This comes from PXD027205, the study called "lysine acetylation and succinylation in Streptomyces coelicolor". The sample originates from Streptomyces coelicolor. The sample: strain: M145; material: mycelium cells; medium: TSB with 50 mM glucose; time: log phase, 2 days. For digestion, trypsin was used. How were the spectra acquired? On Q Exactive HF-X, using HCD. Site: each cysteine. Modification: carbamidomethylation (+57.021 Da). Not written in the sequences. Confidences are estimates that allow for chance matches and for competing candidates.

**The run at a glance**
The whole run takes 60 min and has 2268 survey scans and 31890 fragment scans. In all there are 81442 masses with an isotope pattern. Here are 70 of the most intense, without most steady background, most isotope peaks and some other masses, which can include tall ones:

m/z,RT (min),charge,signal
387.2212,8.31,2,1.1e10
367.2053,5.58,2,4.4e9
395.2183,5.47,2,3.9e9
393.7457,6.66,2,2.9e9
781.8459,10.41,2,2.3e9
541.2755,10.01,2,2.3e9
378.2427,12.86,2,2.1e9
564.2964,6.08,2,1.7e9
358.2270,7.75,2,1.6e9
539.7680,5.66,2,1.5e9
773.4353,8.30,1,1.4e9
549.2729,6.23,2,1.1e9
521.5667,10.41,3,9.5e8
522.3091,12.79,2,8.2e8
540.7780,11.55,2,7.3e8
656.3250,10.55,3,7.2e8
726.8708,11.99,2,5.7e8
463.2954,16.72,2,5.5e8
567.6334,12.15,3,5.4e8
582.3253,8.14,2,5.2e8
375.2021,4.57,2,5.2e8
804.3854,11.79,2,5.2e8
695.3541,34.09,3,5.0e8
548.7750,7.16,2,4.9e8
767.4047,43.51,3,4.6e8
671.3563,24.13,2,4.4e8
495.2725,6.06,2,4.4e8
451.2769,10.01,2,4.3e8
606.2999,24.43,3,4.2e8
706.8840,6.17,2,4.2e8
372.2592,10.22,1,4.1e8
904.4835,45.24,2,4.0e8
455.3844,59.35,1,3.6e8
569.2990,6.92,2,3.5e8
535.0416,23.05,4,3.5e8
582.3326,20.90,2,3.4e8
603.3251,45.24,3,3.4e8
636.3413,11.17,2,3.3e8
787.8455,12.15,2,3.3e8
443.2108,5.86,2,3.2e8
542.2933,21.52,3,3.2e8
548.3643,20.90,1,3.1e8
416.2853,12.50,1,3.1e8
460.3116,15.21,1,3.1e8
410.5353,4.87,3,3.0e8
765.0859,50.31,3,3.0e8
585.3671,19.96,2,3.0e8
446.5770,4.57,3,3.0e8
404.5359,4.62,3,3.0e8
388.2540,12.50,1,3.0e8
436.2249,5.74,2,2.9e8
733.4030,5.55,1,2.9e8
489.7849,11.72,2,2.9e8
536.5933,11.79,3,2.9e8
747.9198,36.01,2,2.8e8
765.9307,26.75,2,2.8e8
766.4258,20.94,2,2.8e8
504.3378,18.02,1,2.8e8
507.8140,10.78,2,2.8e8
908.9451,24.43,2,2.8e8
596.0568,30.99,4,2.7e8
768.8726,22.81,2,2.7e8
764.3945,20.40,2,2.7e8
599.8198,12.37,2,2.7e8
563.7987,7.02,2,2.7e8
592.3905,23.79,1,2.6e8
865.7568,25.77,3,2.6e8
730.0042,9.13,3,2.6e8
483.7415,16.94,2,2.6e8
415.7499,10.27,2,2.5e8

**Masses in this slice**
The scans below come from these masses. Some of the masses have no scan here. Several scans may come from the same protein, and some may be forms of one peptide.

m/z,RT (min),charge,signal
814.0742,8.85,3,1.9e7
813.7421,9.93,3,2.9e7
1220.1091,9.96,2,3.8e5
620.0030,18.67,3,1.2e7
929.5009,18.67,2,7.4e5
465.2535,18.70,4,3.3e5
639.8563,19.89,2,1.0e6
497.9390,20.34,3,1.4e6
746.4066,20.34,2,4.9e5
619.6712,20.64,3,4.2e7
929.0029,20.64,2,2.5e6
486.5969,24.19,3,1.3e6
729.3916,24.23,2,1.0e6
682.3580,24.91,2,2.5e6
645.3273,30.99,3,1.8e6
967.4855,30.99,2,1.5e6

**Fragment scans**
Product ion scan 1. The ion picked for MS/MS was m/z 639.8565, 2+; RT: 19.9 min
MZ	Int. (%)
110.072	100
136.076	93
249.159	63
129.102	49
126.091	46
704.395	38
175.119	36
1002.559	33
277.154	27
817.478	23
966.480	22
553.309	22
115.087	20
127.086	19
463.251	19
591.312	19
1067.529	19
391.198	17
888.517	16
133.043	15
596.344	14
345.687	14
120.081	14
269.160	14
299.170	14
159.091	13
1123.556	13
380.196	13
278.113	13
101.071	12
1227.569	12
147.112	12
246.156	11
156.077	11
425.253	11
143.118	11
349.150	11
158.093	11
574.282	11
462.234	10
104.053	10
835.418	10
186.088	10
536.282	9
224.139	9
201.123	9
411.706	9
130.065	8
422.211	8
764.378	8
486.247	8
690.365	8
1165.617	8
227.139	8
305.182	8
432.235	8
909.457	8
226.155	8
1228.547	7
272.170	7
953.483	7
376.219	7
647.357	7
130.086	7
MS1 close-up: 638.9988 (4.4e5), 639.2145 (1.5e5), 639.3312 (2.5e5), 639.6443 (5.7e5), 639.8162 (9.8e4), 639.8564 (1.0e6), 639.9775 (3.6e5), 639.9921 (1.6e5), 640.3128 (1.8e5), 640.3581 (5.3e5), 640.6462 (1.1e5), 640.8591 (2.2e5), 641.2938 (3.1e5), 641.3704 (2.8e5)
Peak identities: 147.112 [y(1) +K] | 305.182 [y(3) +AS] | 376.219 [y(4) +A] | 463.251 [y(5) +S] | 591.312 [y(6) +Q] | 704.395 [y(7) +L] | 817.478 [y(8) +L] | 888.517 [y(9) +A] | 1002.559 [y(10) +N] | 1165.617 [y(11) +Y] | 277.154 [b(2) +IY] | 391.198 [b(3) +N] | 462.234 [b(4) +A] | 129.102 [y(1)-H2O] | 130.086 [y(1)-NH3] | 574.282 [y(6)-NH3] | 249.159 [a(2)] | 299.170 [internal NAL] | 349.150 [internal YNA] | 101.071 [immonium Q] | 136.076 [immonium Y]
Call: IYNALLQSAASK
Confidence in the match: 0.99
Alternative assignments: none
From: ATP synthase gamma chain (atpG, Q9K4D4)

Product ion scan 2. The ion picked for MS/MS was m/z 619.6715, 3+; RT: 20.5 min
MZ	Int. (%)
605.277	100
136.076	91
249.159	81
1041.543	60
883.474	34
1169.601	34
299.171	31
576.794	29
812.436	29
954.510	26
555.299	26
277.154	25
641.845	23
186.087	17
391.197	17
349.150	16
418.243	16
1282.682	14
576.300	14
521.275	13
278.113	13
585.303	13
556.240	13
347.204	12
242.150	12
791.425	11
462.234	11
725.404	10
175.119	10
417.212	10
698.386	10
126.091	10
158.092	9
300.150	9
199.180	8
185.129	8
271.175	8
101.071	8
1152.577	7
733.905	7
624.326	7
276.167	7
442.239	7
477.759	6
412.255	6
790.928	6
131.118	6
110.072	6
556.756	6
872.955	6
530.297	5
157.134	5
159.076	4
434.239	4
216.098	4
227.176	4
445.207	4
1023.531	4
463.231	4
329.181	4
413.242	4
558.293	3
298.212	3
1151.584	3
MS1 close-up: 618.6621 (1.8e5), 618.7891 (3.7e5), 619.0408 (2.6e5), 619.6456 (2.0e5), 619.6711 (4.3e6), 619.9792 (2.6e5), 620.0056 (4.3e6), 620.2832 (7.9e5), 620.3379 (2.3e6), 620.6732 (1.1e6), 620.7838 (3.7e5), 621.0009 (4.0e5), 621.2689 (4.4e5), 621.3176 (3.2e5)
Against scan 1, this peptide measures about 578.29 Da heavier. The peaks in common include that scan's b(2), b(3) and b(4). Moved by the same mass: scan 1's y(1) to 725.404 (y(6) here), y(3) to 883.474 (y(8) here), y(4) to 954.510 (y(9) here), y(5) to 1041.543 (y(10) here), y(6) to 1169.601 (y(11) here).
Peak identities: 175.119 [y(1) +R] | 276.167 [y(2) +T] | 347.204 [y(3) +A] | 418.243 [y(4) +A] | 555.299 [y(5) +H] | 725.404 [y(6) +K[Acetyl]] | 812.436 [y(7) +S] | 883.474 [y(8) +A] | 442.239 [y(8)^2] | 954.510 [y(9) +A] | 477.759 [y(9)^2] | 1041.543 [y(10) +S] | 521.275 [y(10)^2] | 1169.601 [y(11) +Q] | 585.303 [y(11)^2] | 1282.682 [y(12) +L] | 641.845 [y(12)^2] | 698.386 [y(13)^2 +L] | 733.905 [y(14)^2 +A] | 790.928 [y(15)^2 +N] | 277.154 [b(2) +IY] | 391.197 [b(3) +N] | 462.234 [b(4) +A] | 791.425 [b(15)^2] | 158.092 [y(1)-NH3] | 1023.531 [y(10)-H2O] | 1151.584 [y(11)-H2O] | 1152.577 [y(11)-NH3] | 576.300 [y(11)-H2O^2] | 576.794 [y(11)-NH3^2] | 445.207 [b(4)-NH3] | 558.293 [b(5)-NH3] | 249.159 [a(2)] | 434.239 [a(4)] | 157.134 [internal AL-CO] | 159.076 [internal SA] | 185.129 [internal AL] | 186.087 [internal NA] | 199.180 [internal LL-CO] | 216.098 [internal QS] | 227.176 [internal LL] | 242.150 [internal LQ] | 278.113 [internal YN] | 298.212 [internal ALL] | 299.171 [internal NAL] | 329.181 [internal LQS] | 349.150 [internal YNA] | 412.255 [internal NALL] | 101.071 [immonium Q] | 110.072 [immonium H] | 126.091 [immonium K(ac)-NH3] | 136.076 [immonium Y]
Call: IYNALLQSAASK[Acetyl]HAATR
Confidence in the match: 0.99
Alternative assignments: none
From: ATP synthase gamma chain (atpG, Q9K4D4)

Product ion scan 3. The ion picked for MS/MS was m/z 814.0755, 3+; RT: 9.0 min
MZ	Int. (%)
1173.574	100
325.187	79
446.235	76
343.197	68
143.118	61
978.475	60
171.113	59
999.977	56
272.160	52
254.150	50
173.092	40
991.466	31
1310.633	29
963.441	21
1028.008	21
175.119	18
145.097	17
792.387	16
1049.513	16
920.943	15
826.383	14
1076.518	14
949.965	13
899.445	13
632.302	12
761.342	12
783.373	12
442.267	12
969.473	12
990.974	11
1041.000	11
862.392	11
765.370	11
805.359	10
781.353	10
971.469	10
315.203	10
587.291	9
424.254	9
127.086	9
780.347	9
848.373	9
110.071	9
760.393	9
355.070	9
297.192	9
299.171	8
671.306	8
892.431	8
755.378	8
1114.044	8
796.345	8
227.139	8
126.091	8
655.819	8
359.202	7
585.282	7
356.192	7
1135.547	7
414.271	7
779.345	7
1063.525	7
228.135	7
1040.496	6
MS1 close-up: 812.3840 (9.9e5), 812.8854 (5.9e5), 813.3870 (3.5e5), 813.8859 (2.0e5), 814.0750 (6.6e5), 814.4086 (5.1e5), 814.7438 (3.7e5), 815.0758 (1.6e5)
Peak identities: 175.119 [y(1) +R] | 359.202 [y(3) +PS] | 446.235 [y(4) +S] | 632.302 [y(6) +AD] | 761.342 [y(7) +E] | 862.392 [y(8) +T] | 963.441 [y(9) +T] | 1076.518 [y(10) +L] | 1173.574 [y(11) +P] | 587.291 [y(11)^2] | 1310.633 [y(12) +H] | 655.819 [y(12)^2] | 892.431 [y(16)^2] | 920.943 [y(17)^2 +G] | 971.469 [y(18)^2 +T] | 999.977 [y(19)^2 +G] | 1049.513 [y(20)^2 +V] | 1135.547 [y(22)^2 +TA] | 171.113 [b(2) +AV] | 272.160 [b(3) +T] | 343.197 [b(4) +A] | 442.267 [b(5) +V] | 783.373 [y(14)-NH3^2] | 990.974 [y(19)-H2O^2] | 991.466 [y(19)-NH3^2] | 1040.496 [y(20)-H2O^2] | 1041.000 [y(20)-NH3^2] | 254.150 [b(3)-H2O] | 325.187 [b(4)-H2O] | 424.254 [b(5)-H2O] | 143.118 [a(2)] | 315.203 [a(4)] | 414.271 [a(5)] | 145.097 [internal TA-CO] | 173.092 [internal TA] | 228.135 [internal AVG] | 110.071 [immonium H]
Call: AVTAVGTGSNTK[Carbamyl]HPLTTEADSPSR
Confidence in the match: 0.75
Alternative assignments: none
From: ATP synthase gamma chain (atpG, Q9K4D4), if the peptide is right

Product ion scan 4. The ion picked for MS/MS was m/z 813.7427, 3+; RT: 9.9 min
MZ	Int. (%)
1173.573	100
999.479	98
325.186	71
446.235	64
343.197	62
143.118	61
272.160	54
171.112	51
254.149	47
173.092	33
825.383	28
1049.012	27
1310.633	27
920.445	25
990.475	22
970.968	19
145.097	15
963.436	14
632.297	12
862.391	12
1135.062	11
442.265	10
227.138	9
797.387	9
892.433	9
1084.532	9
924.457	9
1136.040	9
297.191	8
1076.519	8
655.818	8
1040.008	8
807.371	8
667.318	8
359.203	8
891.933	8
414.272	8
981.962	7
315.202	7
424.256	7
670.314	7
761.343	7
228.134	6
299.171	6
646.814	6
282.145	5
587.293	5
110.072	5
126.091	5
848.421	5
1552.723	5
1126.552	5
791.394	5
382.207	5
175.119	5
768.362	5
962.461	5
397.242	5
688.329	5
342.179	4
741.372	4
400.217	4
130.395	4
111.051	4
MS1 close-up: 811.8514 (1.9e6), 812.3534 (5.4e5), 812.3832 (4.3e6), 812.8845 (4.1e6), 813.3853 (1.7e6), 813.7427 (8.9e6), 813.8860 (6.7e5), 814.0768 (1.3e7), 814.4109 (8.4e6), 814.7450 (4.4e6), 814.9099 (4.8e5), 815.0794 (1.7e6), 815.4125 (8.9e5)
Peak identities: 175.119 [y(1) +R] | 359.203 [y(3) +PS] | 446.235 [y(4) +S] | 632.297 [y(6) +AD] | 761.343 [y(7) +E] | 862.391 [y(8) +T] | 963.436 [y(9) +T] | 1076.519 [y(10) +L] | 1173.573 [y(11) +P] | 587.293 [y(11)^2] | 1310.633 [y(12) +H] | 655.818 [y(12)^2] | 791.394 [y(14)^2 +TK[Acetyl]] | 848.421 [y(15)^2 +N] | 891.933 [y(16)^2 +S] | 920.445 [y(17)^2 +G] | 970.968 [y(18)^2 +T] | 999.479 [y(19)^2 +G] | 1049.012 [y(20)^2 +V] | 1084.532 [y(21)^2 +A] | 1135.062 [y(22)^2 +T] | 171.112 [b(2) +AV] | 272.160 [b(3) +T] | 343.197 [b(4) +A] | 442.265 [b(5) +V] | 342.179 [y(3)-NH3] | 646.814 [y(12)-H2O^2] | 962.461 [y(18)-NH3^2] | 990.475 [y(19)-H2O^2] | 1040.008 [y(20)-H2O^2] | 1126.552 [y(22)-NH3^2] | 254.149 [b(3)-H2O] | 325.186 [b(4)-H2O] | 424.256 [b(5)-H2O] | 143.118 [a(2)] | 315.202 [a(4)] | 414.272 [a(5)] | 145.097 [internal TA-CO] | 173.092 [internal TA] | 228.134 [internal AVG] | 110.072 [immonium H] | 126.091 [immonium K(ac)-NH3] | 892.433 [y(16)^2 isotope]
Call: AVTAVGTGSNTK[Acetyl]HPLTTEADSPSR
Confidence in the match: 0.99
Alternative assignments: none
From: ATP synthase gamma chain (atpG, Q9K4D4)

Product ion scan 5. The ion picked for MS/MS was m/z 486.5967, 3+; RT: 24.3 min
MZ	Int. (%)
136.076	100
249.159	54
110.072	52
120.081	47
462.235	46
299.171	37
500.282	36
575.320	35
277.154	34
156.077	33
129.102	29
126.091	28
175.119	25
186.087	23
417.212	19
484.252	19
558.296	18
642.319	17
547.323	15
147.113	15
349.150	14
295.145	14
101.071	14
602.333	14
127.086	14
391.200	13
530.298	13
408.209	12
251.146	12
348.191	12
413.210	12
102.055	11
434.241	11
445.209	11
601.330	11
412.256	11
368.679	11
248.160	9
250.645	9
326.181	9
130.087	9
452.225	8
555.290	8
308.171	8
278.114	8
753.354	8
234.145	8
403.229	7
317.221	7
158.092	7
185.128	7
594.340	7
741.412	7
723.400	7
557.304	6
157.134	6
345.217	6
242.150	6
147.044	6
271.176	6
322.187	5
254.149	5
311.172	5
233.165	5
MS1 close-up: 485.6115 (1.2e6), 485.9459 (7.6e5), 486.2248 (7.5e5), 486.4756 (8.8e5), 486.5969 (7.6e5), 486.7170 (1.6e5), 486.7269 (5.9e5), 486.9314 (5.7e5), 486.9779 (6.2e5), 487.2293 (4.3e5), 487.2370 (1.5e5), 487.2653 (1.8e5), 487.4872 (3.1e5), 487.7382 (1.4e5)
Relative to scan 2, the neutral mass is about 399.22 Da lighter. Recurring here: scan 2's b(2), b(3) and b(4). Shifted by that mass: that scan's y(5) to 156.077 (y(1) here), y(6) to 326.181 (y(2) here), y(7) to 413.210 (y(3) here), y(8) to 484.252 (y(4) here), y(9) to 555.290 (y(5) here).
Peak identities: 156.077 [y(1) +H] | 326.181 [y(2) +K[Acetyl]] | 413.210 [y(3) +S] | 484.252 [y(4) +A] | 555.290 [y(5) +A] | 642.319 [y(6) +S] | 277.154 [b(2) +IY] | 391.200 [b(3) +N] | 462.235 [b(4) +A] | 575.320 [b(5) +L] | 308.171 [y(2)-H2O] | 753.354 [y(7)-NH3] | 445.209 [b(4)-NH3] | 557.304 [b(5)-H2O] | 558.296 [b(5)-NH3] | 249.159 [a(2)] | 434.241 [a(4)] | 547.323 [a(5)] | 157.134 [internal AL-CO] | 158.092 [internal NA-CO] | 185.128 [internal AL] | 186.087 [internal NA] | 242.150 [internal LQ] | 278.114 [internal YN] | 299.171 [internal NAL] | 349.150 [internal YNA] | 412.256 [internal NALL] | 101.071 [immonium Q] | 110.072 [immonium H] | 126.091 [immonium K(ac)-NH3] | 136.076 [immonium Y]
Call: IYNALLQSAASK[Acetyl]H
Confidence in the match: 0.99
Alternative assignments: none
From: ATP synthase gamma chain (atpG, Q9K4D4)

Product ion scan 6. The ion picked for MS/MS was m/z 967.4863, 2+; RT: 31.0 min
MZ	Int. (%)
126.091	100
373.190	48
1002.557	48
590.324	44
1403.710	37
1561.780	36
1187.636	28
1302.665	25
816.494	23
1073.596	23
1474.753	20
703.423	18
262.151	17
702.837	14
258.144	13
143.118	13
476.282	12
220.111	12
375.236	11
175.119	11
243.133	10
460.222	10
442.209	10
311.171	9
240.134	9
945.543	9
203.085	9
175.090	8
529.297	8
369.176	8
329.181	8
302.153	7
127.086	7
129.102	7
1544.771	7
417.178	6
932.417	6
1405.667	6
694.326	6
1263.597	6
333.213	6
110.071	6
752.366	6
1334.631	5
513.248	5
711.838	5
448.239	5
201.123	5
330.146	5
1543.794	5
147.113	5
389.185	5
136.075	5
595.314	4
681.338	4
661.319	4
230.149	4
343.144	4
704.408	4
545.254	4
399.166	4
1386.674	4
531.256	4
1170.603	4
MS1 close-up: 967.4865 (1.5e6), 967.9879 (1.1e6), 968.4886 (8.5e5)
Peak identities: 175.119 [y(1) +R] | 262.151 [y(2) +S] | 375.236 [y(3) +L] | 476.282 [y(4) +T] | 590.324 [y(5) +N] | 816.494 [y(7) +LI] | 945.543 [y(8) +E] | 1002.557 [y(9) +G] | 1073.596 [y(10) +A] | 1187.636 [y(11) +N] | 1302.665 [y(12) +D] | 1403.710 [y(13) +T] | 1474.753 [y(14) +A] | 1561.780 [y(15) +S] | 203.085 [b(2) +AM] | 373.190 [b(3) +K[Acetyl]] | 460.222 [b(4) +S] | 531.256 [b(5) +A] | 932.417 [b(9)] | 1170.603 [y(11)-NH3] | 1386.674 [y(13)-NH3] | 442.209 [b(4)-H2O] | 513.248 [b(5)-H2O] | 175.090 [a(2)] | 201.123 [internal LS] | 230.149 [internal K[Acetyl]S-CO] | 240.134 [internal K[Acetyl]S-H2O] | 243.133 [internal EL] | 258.144 [internal K[Acetyl]S] | 302.153 [internal MK[Acetyl]] | 311.171 [internal K[Acetyl]SA-H2O] | 329.181 [internal K[Acetyl]SA] | 389.185 [internal MK[Acetyl]S] | 126.091 [immonium K(ac)-NH3] | 143.118 [immonium K(ac)]
Call: AMK[Acetyl]SATDNAGELINTLSR
Confidence in the match: 0.99
Alternative assignments: none
From: ATP synthase gamma chain (atpG, Q9K4D4)

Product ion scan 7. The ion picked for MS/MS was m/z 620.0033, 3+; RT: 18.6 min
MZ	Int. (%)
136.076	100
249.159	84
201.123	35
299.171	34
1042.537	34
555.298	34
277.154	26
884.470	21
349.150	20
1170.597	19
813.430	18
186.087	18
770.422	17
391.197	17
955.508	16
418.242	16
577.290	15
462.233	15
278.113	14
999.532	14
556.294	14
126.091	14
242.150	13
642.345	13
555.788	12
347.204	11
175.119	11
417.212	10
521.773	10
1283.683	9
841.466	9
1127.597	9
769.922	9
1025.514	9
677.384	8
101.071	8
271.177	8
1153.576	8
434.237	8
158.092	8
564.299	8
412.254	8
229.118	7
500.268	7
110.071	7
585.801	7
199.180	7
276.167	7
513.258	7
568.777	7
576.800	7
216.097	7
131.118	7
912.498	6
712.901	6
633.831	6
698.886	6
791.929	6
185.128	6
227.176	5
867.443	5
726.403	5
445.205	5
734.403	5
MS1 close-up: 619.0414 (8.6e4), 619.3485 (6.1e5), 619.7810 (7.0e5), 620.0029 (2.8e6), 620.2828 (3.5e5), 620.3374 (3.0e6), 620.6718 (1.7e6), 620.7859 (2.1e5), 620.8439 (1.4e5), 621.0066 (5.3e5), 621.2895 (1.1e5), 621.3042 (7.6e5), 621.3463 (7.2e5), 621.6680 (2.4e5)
Relative to scan 2, the neutral mass is about 1.00 Da heavier. Recurring here: that scan's b(2), b(3), b(4), y(1), y(2), y(3), y(4) and y(5). Moved by the same mass, divided by the ion's charge: scan 2's b(15)^2 to 791.929, y(6) to 726.403, y(7) to 813.430, y(8) to 884.470, y(9) to 955.508.
Peak identities: 175.119 [y(1) +R] | 276.167 [y(2) +T] | 347.204 [y(3) +A] | 418.242 [y(4) +A] | 555.298 [y(5) +H] | 726.403 [y(6) +K[Carbamyl]] | 813.430 [y(7) +S] | 884.470 [y(8) +A] | 955.508 [y(9) +A] | 1042.537 [y(10) +S] | 521.773 [y(10)^2] | 1170.597 [y(11) +Q] | 585.801 [y(11)^2] | 1283.683 [y(12) +L] | 642.345 [y(12)^2] | 698.886 [y(13)^2 +L] | 734.403 [y(14)^2 +A] | 277.154 [b(2) +IY] | 391.197 [b(3) +N] | 462.233 [b(4) +A] | 791.929 [b(15)^2] | 158.092 [y(1)-NH3] | 867.443 [y(8)-NH3] | 1025.514 [y(10)-NH3] | 513.258 [y(10)-NH3^2] | 1153.576 [y(11)-NH3] | 576.800 [y(11)-H2O^2] | 577.290 [y(11)-NH3^2] | 633.831 [y(12)-NH3^2] | 445.205 [b(4)-NH3] | 249.159 [a(2)] | 434.237 [a(4)] | 185.128 [internal AL] | 186.087 [internal NA] | 199.180 [internal LL-CO] | 216.097 [internal QS] | 227.176 [internal LL] | 242.150 [internal LQ] | 278.113 [internal YN] | 299.171 [internal NAL] | 349.150 [internal YNA] | 412.254 [internal NALL] | 101.071 [immonium Q] | 110.071 [immonium H] | 136.076 [immonium Y]
Call: IYNALLQSAASK[Carbamyl]HAATR
Confidence in the match: 0.90
Alternative assignments: none
From: ATP synthase gamma chain (atpG, Q9K4D4)

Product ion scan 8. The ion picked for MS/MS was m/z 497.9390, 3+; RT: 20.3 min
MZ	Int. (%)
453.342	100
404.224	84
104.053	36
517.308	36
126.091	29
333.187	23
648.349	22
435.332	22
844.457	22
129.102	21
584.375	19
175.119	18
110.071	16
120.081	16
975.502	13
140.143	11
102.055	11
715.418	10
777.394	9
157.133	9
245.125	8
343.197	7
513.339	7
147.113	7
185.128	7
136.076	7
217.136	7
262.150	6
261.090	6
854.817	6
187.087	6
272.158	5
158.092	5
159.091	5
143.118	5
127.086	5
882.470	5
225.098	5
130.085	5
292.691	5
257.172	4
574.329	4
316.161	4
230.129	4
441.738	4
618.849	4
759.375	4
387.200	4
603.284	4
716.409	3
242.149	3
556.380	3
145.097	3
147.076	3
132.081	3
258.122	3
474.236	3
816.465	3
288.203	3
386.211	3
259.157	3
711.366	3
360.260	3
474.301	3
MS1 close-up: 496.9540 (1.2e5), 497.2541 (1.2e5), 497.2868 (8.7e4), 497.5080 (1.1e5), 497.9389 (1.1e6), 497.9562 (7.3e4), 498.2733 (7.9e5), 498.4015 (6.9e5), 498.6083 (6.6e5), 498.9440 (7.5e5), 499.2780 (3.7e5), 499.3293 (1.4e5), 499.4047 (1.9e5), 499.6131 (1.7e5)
Peak identities: 175.119 [y(1) +R] | 262.150 [y(2) +S] | 333.187 [y(3) +A] | 404.224 [y(4) +A] | 517.308 [y(5) +I] | 259.157 [y(5)^2] | 648.349 [y(6) +M] | 777.394 [y(7) +E] | 513.339 [b(4)] | 257.172 [b(4)^2] | 584.375 [b(5) +A] | 292.691 [b(5)^2] | 715.418 [b(6) +M] | 844.457 [b(7) +E] | 975.502 [b(8) +M] | 158.092 [y(1)-NH3] | 245.125 [y(2)-NH3] | 316.161 [y(3)-NH3] | 386.211 [y(4)-H2O] | 387.200 [y(4)-NH3] | 759.375 [y(7)-H2O] | 556.380 [a(5)] | 816.465 [a(7)] | 157.133 [internal IA-CO] | 185.128 [internal IA] | 242.149 [internal K[Acetyl]A] | 261.090 [internal ME] | 272.158 [internal TK[Acetyl]] | 343.197 [internal TK[Acetyl]A] | 474.236 [internal TK[Acetyl]AM] | 102.055 [immonium E] | 104.053 [immonium M] | 126.091 [immonium K(ac)-NH3] | 143.118 [immonium K(ac)]
Call: KITK[Acetyl]AMEMIAASR
Confidence in the match: 0.99
Alternative assignments: none
From: ATP synthase gamma chain (atpG, Q9K4D4)

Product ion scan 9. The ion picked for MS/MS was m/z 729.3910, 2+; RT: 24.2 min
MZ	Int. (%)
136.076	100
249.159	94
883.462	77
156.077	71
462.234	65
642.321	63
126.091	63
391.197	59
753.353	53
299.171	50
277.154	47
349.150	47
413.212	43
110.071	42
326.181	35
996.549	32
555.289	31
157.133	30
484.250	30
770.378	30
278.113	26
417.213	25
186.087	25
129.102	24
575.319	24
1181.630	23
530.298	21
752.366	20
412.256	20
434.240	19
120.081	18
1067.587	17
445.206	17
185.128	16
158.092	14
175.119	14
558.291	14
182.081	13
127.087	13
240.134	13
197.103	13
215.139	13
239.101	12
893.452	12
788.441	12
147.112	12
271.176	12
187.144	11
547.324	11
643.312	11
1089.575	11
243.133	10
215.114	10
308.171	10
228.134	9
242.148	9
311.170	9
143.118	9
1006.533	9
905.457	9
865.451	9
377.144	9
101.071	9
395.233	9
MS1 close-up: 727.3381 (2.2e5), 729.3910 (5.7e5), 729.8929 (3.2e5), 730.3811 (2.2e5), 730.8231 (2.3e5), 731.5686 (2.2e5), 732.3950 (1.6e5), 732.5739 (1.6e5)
Same neutral mass as scan 5, in a different charge state and at about the same time. The peaks in common include that scan's b(4), b(5), y(1), y(2), y(3), y(4), y(5) and y(6).
Peak identities: 156.077 [y(1) +H] | 326.181 [y(2) +K[Acetyl]] | 413.212 [y(3) +S] | 484.250 [y(4) +A] | 555.289 [y(5) +A] | 642.321 [y(6) +S] | 770.378 [y(7) +Q] | 883.462 [y(8) +L] | 996.549 [y(9) +L] | 1067.587 [y(10) +A] | 1181.630 [y(11) +N] | 277.154 [b(2) +IY] | 391.197 [b(3) +N] | 462.234 [b(4) +A] | 575.319 [b(5) +L] | 308.171 [y(2)-H2O] | 752.366 [y(7)-H2O] | 753.353 [y(7)-NH3] | 865.451 [y(8)-H2O] | 445.206 [b(4)-NH3] | 558.291 [b(5)-NH3] | 249.159 [a(2)] | 434.240 [a(4)] | 547.324 [a(5)] | 157.133 [internal AL-CO] | 158.092 [internal NA-CO] | 185.128 [internal AL] | 186.087 [internal NA] | 242.148 [internal LQ] | 278.113 [internal YN] | 299.171 [internal NAL] | 349.150 [internal YNA] | 412.256 [internal NALL] | 101.071 [immonium Q] | 110.071 [immonium H] | 126.091 [immonium K(ac)-NH3] | 136.076 [immonium Y] | 143.118 [immonium K(ac)]
Call: IYNALLQSAASK[Acetyl]H
Confidence in the match: 0.99
Alternative assignments: none
From: ATP synthase gamma chain (atpG, Q9K4D4)

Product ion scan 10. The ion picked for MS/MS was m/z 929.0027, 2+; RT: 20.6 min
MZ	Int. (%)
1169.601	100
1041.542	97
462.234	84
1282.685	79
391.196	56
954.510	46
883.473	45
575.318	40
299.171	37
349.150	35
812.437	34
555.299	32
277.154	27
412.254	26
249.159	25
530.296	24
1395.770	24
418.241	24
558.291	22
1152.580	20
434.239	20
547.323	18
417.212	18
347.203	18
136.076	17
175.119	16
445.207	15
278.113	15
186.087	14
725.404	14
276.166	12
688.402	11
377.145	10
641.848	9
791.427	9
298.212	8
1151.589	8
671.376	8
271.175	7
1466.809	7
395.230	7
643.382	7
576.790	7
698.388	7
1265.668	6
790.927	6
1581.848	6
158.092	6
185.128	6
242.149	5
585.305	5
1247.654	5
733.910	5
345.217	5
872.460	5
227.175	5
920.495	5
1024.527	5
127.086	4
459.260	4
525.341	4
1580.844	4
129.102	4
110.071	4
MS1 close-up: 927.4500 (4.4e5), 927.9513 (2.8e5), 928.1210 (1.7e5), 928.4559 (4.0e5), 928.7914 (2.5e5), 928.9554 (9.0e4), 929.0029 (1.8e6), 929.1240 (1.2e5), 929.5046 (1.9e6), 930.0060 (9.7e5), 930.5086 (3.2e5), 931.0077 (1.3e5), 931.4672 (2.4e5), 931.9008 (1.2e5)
The same neutral mass as scan 2, in a different charge state and at about the same time. Recurring here: scan 2's y(10), y(11), y(11)^2, y(12), y(12)^2, y(13)^2, y(14)^2 and y(15)^2.
Peak identities: 175.119 [y(1) +R] | 276.166 [y(2) +T] | 347.203 [y(3) +A] | 418.241 [y(4) +A] | 555.299 [y(5) +H] | 725.404 [y(6) +K[Acetyl]] | 812.437 [y(7) +S] | 883.473 [y(8) +A] | 954.510 [y(9) +A] | 1041.542 [y(10) +S] | 1169.601 [y(11) +Q] | 585.305 [y(11)^2] | 1282.685 [y(12) +L] | 641.848 [y(12)^2] | 1395.770 [y(13) +L] | 698.388 [y(13)^2] | 1466.809 [y(14) +A] | 733.910 [y(14)^2] | 1580.844 [y(15) +N] | 790.927 [y(15)^2] | 872.460 [y(16)^2 +Y] | 277.154 [b(2) +IY] | 391.196 [b(3) +N] | 462.234 [b(4) +A] | 575.318 [b(5) +L] | 688.402 [b(6) +L] | 1581.848 [b(15)] | 791.427 [b(15)^2] | 158.092 [y(1)-NH3] | 1151.589 [y(11)-H2O] | 1152.580 [y(11)-NH3] | 576.790 [y(11)-NH3^2] | 1265.668 [y(12)-NH3] | 445.207 [b(4)-NH3] | 558.291 [b(5)-NH3] | 671.376 [b(6)-NH3] | 249.159 [a(2)] | 434.239 [a(4)] | 547.323 [a(5)] | 920.495 [prec-NH3^2] | 185.128 [internal AL] | 186.087 [internal NA] | 227.175 [internal LL] | 242.149 [internal LQ] | 278.113 [internal YN] | 298.212 [internal ALL] | 299.171 [internal NAL] | 349.150 [internal YNA] | 412.254 [internal NALL] | 110.071 [immonium H] | 136.076 [immonium Y]
Call: IYNALLQSAASK[Acetyl]HAATR
Confidence in the match: 0.99
Alternative assignments: none
From: ATP synthase gamma chain (atpG, Q9K4D4)

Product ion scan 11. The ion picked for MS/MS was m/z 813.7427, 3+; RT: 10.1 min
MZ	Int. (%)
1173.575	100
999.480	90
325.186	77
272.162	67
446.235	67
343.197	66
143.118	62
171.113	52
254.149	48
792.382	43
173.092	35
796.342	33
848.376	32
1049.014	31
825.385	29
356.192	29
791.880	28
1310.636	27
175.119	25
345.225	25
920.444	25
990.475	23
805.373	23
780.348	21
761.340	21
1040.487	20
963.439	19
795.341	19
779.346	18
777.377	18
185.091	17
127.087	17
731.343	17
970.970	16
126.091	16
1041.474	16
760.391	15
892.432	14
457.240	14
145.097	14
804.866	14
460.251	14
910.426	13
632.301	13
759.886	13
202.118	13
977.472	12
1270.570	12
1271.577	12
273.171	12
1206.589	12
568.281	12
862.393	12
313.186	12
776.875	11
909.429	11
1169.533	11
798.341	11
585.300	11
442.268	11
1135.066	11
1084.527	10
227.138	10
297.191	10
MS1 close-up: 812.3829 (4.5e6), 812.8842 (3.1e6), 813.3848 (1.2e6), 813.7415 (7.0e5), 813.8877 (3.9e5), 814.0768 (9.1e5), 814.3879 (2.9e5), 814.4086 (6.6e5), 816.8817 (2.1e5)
Same precursor as scan 4 and at about the same time. Recurring here: scan 4's y(11), y(12), y(17)^2, y(18)^2, y(19)^2, y(20)^2, y(21)^2 and y(22)^2.
Peak identities: 175.119 [y(1) +R] | 446.235 [y(4) +SPS] | 632.301 [y(6) +AD] | 761.340 [y(7) +E] | 862.393 [y(8) +T] | 963.439 [y(9) +T] | 1173.575 [y(11) +PL] | 1310.636 [y(12) +H] | 920.444 [y(17)^2] | 970.970 [y(18)^2 +T] | 999.480 [y(19)^2 +G] | 1049.014 [y(20)^2 +V] | 1084.527 [y(21)^2 +A] | 1135.066 [y(22)^2 +T] | 171.113 [b(2) +AV] | 272.162 [b(3) +T] | 343.197 [b(4) +A] | 442.268 [b(5) +V] | 990.475 [y(19)-H2O^2] | 254.149 [b(3)-H2O] | 325.186 [b(4)-H2O] | 143.118 [a(2)] | 145.097 [internal TA-CO] | 173.092 [internal TA] | 185.091 [internal SP] | 126.091 [immonium K(ac)-NH3]
Call: AVTAVGTGSNTK[Acetyl]HPLTTEADSPSR
Confidence in the match: 0.99
Alternative assignments: none
From: ATP synthase gamma chain (atpG, Q9K4D4)

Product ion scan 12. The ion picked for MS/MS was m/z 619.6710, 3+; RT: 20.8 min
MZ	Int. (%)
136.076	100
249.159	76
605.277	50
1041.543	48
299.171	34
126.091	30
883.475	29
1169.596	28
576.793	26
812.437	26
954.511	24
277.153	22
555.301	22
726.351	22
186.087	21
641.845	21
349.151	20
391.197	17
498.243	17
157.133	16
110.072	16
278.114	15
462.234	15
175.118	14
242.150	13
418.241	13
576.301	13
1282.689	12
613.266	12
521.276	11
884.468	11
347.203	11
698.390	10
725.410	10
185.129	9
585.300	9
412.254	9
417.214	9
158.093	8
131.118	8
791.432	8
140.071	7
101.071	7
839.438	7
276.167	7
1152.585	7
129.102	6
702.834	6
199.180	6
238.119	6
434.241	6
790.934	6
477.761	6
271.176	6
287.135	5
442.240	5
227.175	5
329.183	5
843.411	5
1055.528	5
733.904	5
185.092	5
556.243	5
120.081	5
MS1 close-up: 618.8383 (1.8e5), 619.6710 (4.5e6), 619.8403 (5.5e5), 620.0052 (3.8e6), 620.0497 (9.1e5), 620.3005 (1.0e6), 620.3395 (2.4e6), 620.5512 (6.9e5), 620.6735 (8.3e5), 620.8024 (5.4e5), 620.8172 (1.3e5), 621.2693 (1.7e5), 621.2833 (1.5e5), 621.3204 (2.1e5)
The same neutral mass as scan 10, at another charge and at about the same time. Shared peaks include scan 10's y(10), y(11), y(11)^2, y(12), y(12)^2, y(13)^2, y(14)^2 and y(15)^2.
Peak identities: 175.118 [y(1) +R] | 276.167 [y(2) +T] | 347.203 [y(3) +A] | 418.241 [y(4) +A] | 555.301 [y(5) +H] | 725.410 [y(6) +K[Acetyl]] | 812.437 [y(7) +S] | 883.475 [y(8) +A] | 442.240 [y(8)^2] | 954.511 [y(9) +A] | 477.761 [y(9)^2] | 1041.543 [y(10) +S] | 521.276 [y(10)^2] | 1169.596 [y(11) +Q] | 585.300 [y(11)^2] | 1282.689 [y(12) +L] | 641.845 [y(12)^2] | 698.390 [y(13)^2 +L] | 733.904 [y(14)^2 +A] | 790.934 [y(15)^2 +N] | 277.153 [b(2) +IY] | 391.197 [b(3) +N] | 462.234 [b(4) +A] | 791.432 [b(15)^2] | 158.093 [y(1)-NH3] | 1152.585 [y(11)-NH3] | 576.301 [y(11)-H2O^2] | 576.793 [y(11)-NH3^2] | 249.159 [a(2)] | 434.241 [a(4)] | 157.133 [internal AL-CO] | 185.129 [internal AL] | 186.087 [internal NA] | 199.180 [internal LL-CO] | 227.175 [internal LL] | 242.150 [internal LQ] | 278.114 [internal YN] | 287.135 [internal QSA] | 299.171 [internal NAL] | 329.183 [internal LQS] | 349.151 [internal YNA] | 412.254 [internal NALL] | 101.071 [immonium Q] | 110.072 [immonium H] | 126.091 [immonium K(ac)-NH3] | 136.076 [immonium Y]
Call: IYNALLQSAASK[Acetyl]HAATR
Confidence in the match: 0.99
Alternative assignments: none
From: ATP synthase gamma chain (atpG, Q9K4D4)

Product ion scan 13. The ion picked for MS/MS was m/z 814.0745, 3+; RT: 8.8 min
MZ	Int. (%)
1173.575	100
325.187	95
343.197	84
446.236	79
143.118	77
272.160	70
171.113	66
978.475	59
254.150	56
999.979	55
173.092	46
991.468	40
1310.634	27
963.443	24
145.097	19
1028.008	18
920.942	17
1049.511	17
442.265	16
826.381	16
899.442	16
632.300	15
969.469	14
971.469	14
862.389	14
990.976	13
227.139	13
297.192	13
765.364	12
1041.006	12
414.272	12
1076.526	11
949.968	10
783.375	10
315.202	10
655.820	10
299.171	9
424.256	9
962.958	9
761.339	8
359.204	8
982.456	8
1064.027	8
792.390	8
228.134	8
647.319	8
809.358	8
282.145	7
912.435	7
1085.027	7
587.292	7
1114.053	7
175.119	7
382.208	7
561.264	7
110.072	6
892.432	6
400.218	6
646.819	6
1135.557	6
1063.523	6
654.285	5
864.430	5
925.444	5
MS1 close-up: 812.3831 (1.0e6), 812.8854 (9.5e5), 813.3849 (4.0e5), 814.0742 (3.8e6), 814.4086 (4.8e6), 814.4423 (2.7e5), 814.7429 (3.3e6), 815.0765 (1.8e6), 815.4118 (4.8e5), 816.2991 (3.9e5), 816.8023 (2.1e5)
Compared with scan 4, the neutral mass is about 1.00 Da heavier. Shared peaks include scan 4's y(7), y(8), y(9), y(10), y(11), y(11)^2, y(12) and y(12)^2. Shifted by that mass, divided by the ion's charge: that scan's y(16)^2 to 892.432, y(17)^2 to 920.942, y(18)^2 to 971.469, y(19)^2 to 999.979, y(20)^2 to 1049.511.
Peak identities: 175.119 [y(1) +R] | 359.204 [y(3) +PS] | 446.236 [y(4) +S] | 561.264 [y(5) +D] | 632.300 [y(6) +A] | 761.339 [y(7) +E] | 862.389 [y(8) +T] | 963.443 [y(9) +T] | 1076.526 [y(10) +L] | 1173.575 [y(11) +P] | 587.292 [y(11)^2] | 1310.634 [y(12) +H] | 655.820 [y(12)^2] | 892.432 [y(16)^2] | 920.942 [y(17)^2 +G] | 971.469 [y(18)^2 +T] | 999.979 [y(19)^2 +G] | 1049.511 [y(20)^2 +V] | 1085.027 [y(21)^2 +A] | 1135.557 [y(22)^2 +T] | 171.113 [b(2) +AV] | 272.160 [b(3) +T] | 343.197 [b(4) +A] | 442.265 [b(5) +V] | 646.819 [y(12)-H2O^2] | 783.375 [y(14)-NH3^2] | 912.435 [y(17)-NH3^2] | 962.958 [y(18)-NH3^2] | 990.976 [y(19)-H2O^2] | 991.468 [y(19)-NH3^2] | 1041.006 [y(20)-NH3^2] | 254.150 [b(3)-H2O] | 325.187 [b(4)-H2O] | 424.256 [b(5)-H2O] | 143.118 [a(2)] | 315.202 [a(4)] | 414.272 [a(5)] | 145.097 [internal TA-CO] | 173.092 [internal TA] | 228.134 [internal AVG] | 110.072 [immonium H] | 647.319 [y(12)-H2O^2 isotope]
Call: AVTAVGTGSNTK[Carbamyl]HPLTTEADSPSR
Confidence in the match: 0.75
Alternative assignments: none
From: ATP synthase gamma chain (atpG, Q9K4D4), if the peptide is right

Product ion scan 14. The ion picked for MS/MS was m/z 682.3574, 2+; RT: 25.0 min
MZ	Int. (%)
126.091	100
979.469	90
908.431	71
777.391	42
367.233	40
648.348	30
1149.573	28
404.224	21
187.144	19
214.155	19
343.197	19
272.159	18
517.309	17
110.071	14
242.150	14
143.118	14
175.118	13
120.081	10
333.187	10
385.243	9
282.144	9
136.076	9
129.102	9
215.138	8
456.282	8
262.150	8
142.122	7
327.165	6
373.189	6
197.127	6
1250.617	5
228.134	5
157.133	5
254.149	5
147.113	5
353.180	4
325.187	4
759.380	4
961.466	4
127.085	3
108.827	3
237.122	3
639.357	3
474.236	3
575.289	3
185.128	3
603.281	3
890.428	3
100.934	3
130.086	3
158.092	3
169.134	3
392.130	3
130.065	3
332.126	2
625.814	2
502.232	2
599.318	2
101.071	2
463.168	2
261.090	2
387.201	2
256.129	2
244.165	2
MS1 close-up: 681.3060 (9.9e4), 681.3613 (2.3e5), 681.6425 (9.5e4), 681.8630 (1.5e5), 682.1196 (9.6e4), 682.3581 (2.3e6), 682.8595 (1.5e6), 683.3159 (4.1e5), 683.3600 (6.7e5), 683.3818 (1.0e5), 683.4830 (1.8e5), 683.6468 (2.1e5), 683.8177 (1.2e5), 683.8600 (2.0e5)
Compared with scan 8, this peptide measures about 128.09 Da lighter. The peaks in common include that scan's y(1), y(2), y(3), y(4), y(5), y(6) and y(7). Moved by the same mass: that scan's b(4) to 385.243 (b(3) here), b(5) to 456.282 (b(4) here).
Peak identities: 175.118 [y(1) +R] | 262.150 [y(2) +S] | 333.187 [y(3) +A] | 404.224 [y(4) +A] | 517.309 [y(5) +I] | 648.348 [y(6) +M] | 777.391 [y(7) +E] | 908.431 [y(8) +M] | 979.469 [y(9) +A] | 1149.573 [y(10) +K[Acetyl]] | 575.289 [y(10)^2] | 1250.617 [y(11) +T] | 625.814 [y(11)^2] | 215.138 [b(2) +IT] | 385.243 [b(3) +K[Acetyl]] | 456.282 [b(4) +A] | 158.092 [y(1)-NH3] | 387.201 [y(4)-NH3] | 759.380 [y(7)-H2O] | 890.428 [y(8)-H2O] | 961.466 [y(9)-H2O] | 197.127 [b(2)-H2O] | 367.233 [b(3)-H2O] | 187.144 [a(2)] | 157.133 [internal IA-CO] | 185.128 [internal IA] | 214.155 [internal K[Acetyl]A-CO] | 242.150 [internal K[Acetyl]A] | 244.165 [internal TK[Acetyl]-CO] | 254.149 [internal TK[Acetyl]-H2O] | 261.090 [internal ME] | 272.159 [internal TK[Acetyl]] | 325.187 [internal TK[Acetyl]A-H2O] | 332.126 [internal AME] | 343.197 [internal TK[Acetyl]A] | 373.189 [internal K[Acetyl]AM] | 392.130 [internal MEM] | 463.168 [internal AMEM] | 474.236 [internal TK[Acetyl]AM] | 502.232 [internal K[Acetyl]AME] | 126.091 [immonium K(ac)-NH3] | 143.118 [immonium K(ac)]
Call: ITK[Acetyl]AMEMIAASR
Confidence in the match: 0.99
Alternative assignments: none
From: ATP synthase gamma chain (atpG, Q9K4D4)

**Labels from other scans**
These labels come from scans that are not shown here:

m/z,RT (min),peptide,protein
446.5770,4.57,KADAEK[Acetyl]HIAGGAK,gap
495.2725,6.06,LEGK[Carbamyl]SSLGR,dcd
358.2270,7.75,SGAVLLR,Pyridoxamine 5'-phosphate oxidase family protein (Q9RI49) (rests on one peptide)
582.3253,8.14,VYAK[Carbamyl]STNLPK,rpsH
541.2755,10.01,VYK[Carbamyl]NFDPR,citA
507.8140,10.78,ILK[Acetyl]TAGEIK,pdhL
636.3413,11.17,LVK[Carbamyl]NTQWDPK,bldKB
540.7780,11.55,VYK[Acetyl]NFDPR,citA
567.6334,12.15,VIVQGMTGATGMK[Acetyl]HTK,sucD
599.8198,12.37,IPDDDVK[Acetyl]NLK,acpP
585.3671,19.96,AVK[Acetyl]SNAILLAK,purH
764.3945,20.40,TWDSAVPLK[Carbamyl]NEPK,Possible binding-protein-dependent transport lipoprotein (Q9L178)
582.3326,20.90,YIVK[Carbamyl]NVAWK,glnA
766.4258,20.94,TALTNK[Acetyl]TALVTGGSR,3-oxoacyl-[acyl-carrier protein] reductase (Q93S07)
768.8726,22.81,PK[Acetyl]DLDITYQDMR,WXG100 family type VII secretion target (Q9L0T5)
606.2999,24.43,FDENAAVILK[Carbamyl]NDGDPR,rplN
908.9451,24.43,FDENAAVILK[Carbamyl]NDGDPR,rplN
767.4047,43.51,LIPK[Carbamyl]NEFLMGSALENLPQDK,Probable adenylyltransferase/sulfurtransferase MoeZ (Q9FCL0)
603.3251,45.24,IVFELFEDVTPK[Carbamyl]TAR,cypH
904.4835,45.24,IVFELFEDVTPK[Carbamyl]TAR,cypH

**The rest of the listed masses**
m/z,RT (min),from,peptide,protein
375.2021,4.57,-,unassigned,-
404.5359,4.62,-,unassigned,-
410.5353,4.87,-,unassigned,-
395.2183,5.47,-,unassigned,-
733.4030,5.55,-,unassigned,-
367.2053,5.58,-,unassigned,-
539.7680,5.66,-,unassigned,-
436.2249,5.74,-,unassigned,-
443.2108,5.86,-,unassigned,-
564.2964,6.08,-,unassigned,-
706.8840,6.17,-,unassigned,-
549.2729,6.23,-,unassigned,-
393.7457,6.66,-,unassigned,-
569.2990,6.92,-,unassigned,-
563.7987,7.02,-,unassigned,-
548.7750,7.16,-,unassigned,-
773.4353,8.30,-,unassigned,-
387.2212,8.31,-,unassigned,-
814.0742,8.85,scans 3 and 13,AVTAVGTGSNTK[Carbamyl]HPLTTEADSPSR (uncertain),"atpG, if the peptide is right"
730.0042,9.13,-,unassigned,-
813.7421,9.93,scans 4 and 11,AVTAVGTGSNTK[Acetyl]HPLTTEADSPSR,atpG
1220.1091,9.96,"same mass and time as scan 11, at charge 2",AVTAVGTGSNTK[Acetyl]HPLTTEADSPSR,atpG
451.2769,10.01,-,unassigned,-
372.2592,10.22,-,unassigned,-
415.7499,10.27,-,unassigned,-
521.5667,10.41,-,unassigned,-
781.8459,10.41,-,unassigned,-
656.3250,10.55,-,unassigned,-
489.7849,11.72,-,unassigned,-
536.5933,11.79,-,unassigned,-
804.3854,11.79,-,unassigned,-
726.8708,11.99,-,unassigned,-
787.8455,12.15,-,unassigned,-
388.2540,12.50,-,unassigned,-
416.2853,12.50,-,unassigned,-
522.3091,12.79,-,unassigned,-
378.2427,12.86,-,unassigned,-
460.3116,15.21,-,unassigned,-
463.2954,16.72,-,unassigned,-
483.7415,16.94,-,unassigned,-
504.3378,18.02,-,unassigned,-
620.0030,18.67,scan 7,IYNALLQSAASK[Carbamyl]HAATR,atpG
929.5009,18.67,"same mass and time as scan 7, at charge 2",IYNALLQSAASK[Carbamyl]HAATR,atpG
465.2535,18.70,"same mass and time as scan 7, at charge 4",IYNALLQSAASK[Carbamyl]HAATR,atpG
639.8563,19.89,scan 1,IYNALLQSAASK,atpG
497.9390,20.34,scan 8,KITK[Acetyl]AMEMIAASR,atpG
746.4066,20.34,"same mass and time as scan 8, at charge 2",KITK[Acetyl]AMEMIAASR,atpG
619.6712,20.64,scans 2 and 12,IYNALLQSAASK[Acetyl]HAATR,atpG
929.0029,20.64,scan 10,IYNALLQSAASK[Acetyl]HAATR,atpG
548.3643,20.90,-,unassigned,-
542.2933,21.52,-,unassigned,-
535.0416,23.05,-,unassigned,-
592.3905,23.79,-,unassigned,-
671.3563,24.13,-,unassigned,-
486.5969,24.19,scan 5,IYNALLQSAASK[Acetyl]H,atpG
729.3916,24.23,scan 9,IYNALLQSAASK[Acetyl]H,atpG
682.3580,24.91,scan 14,ITK[Acetyl]AMEMIAASR,atpG
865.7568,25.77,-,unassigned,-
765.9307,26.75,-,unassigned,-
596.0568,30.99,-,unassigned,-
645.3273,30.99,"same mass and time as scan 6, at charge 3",AMK[Acetyl]SATDNAGELINTLSR,atpG
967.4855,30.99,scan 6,AMK[Acetyl]SATDNAGELINTLSR,atpG
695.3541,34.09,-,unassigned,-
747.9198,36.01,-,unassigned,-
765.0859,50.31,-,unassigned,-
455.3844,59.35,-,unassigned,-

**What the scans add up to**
- Scans 1, 2, 4, 5, 6, 7, 8, 9, 10, 11, 12 and 14: 7 peptides of ATP synthase gamma chain (atpG, Q9K4D4). These scans cover residues 20-32, 53-76, 237-253 and 255-272 of its 305 residues. Scans 3 and 13 may belong here too.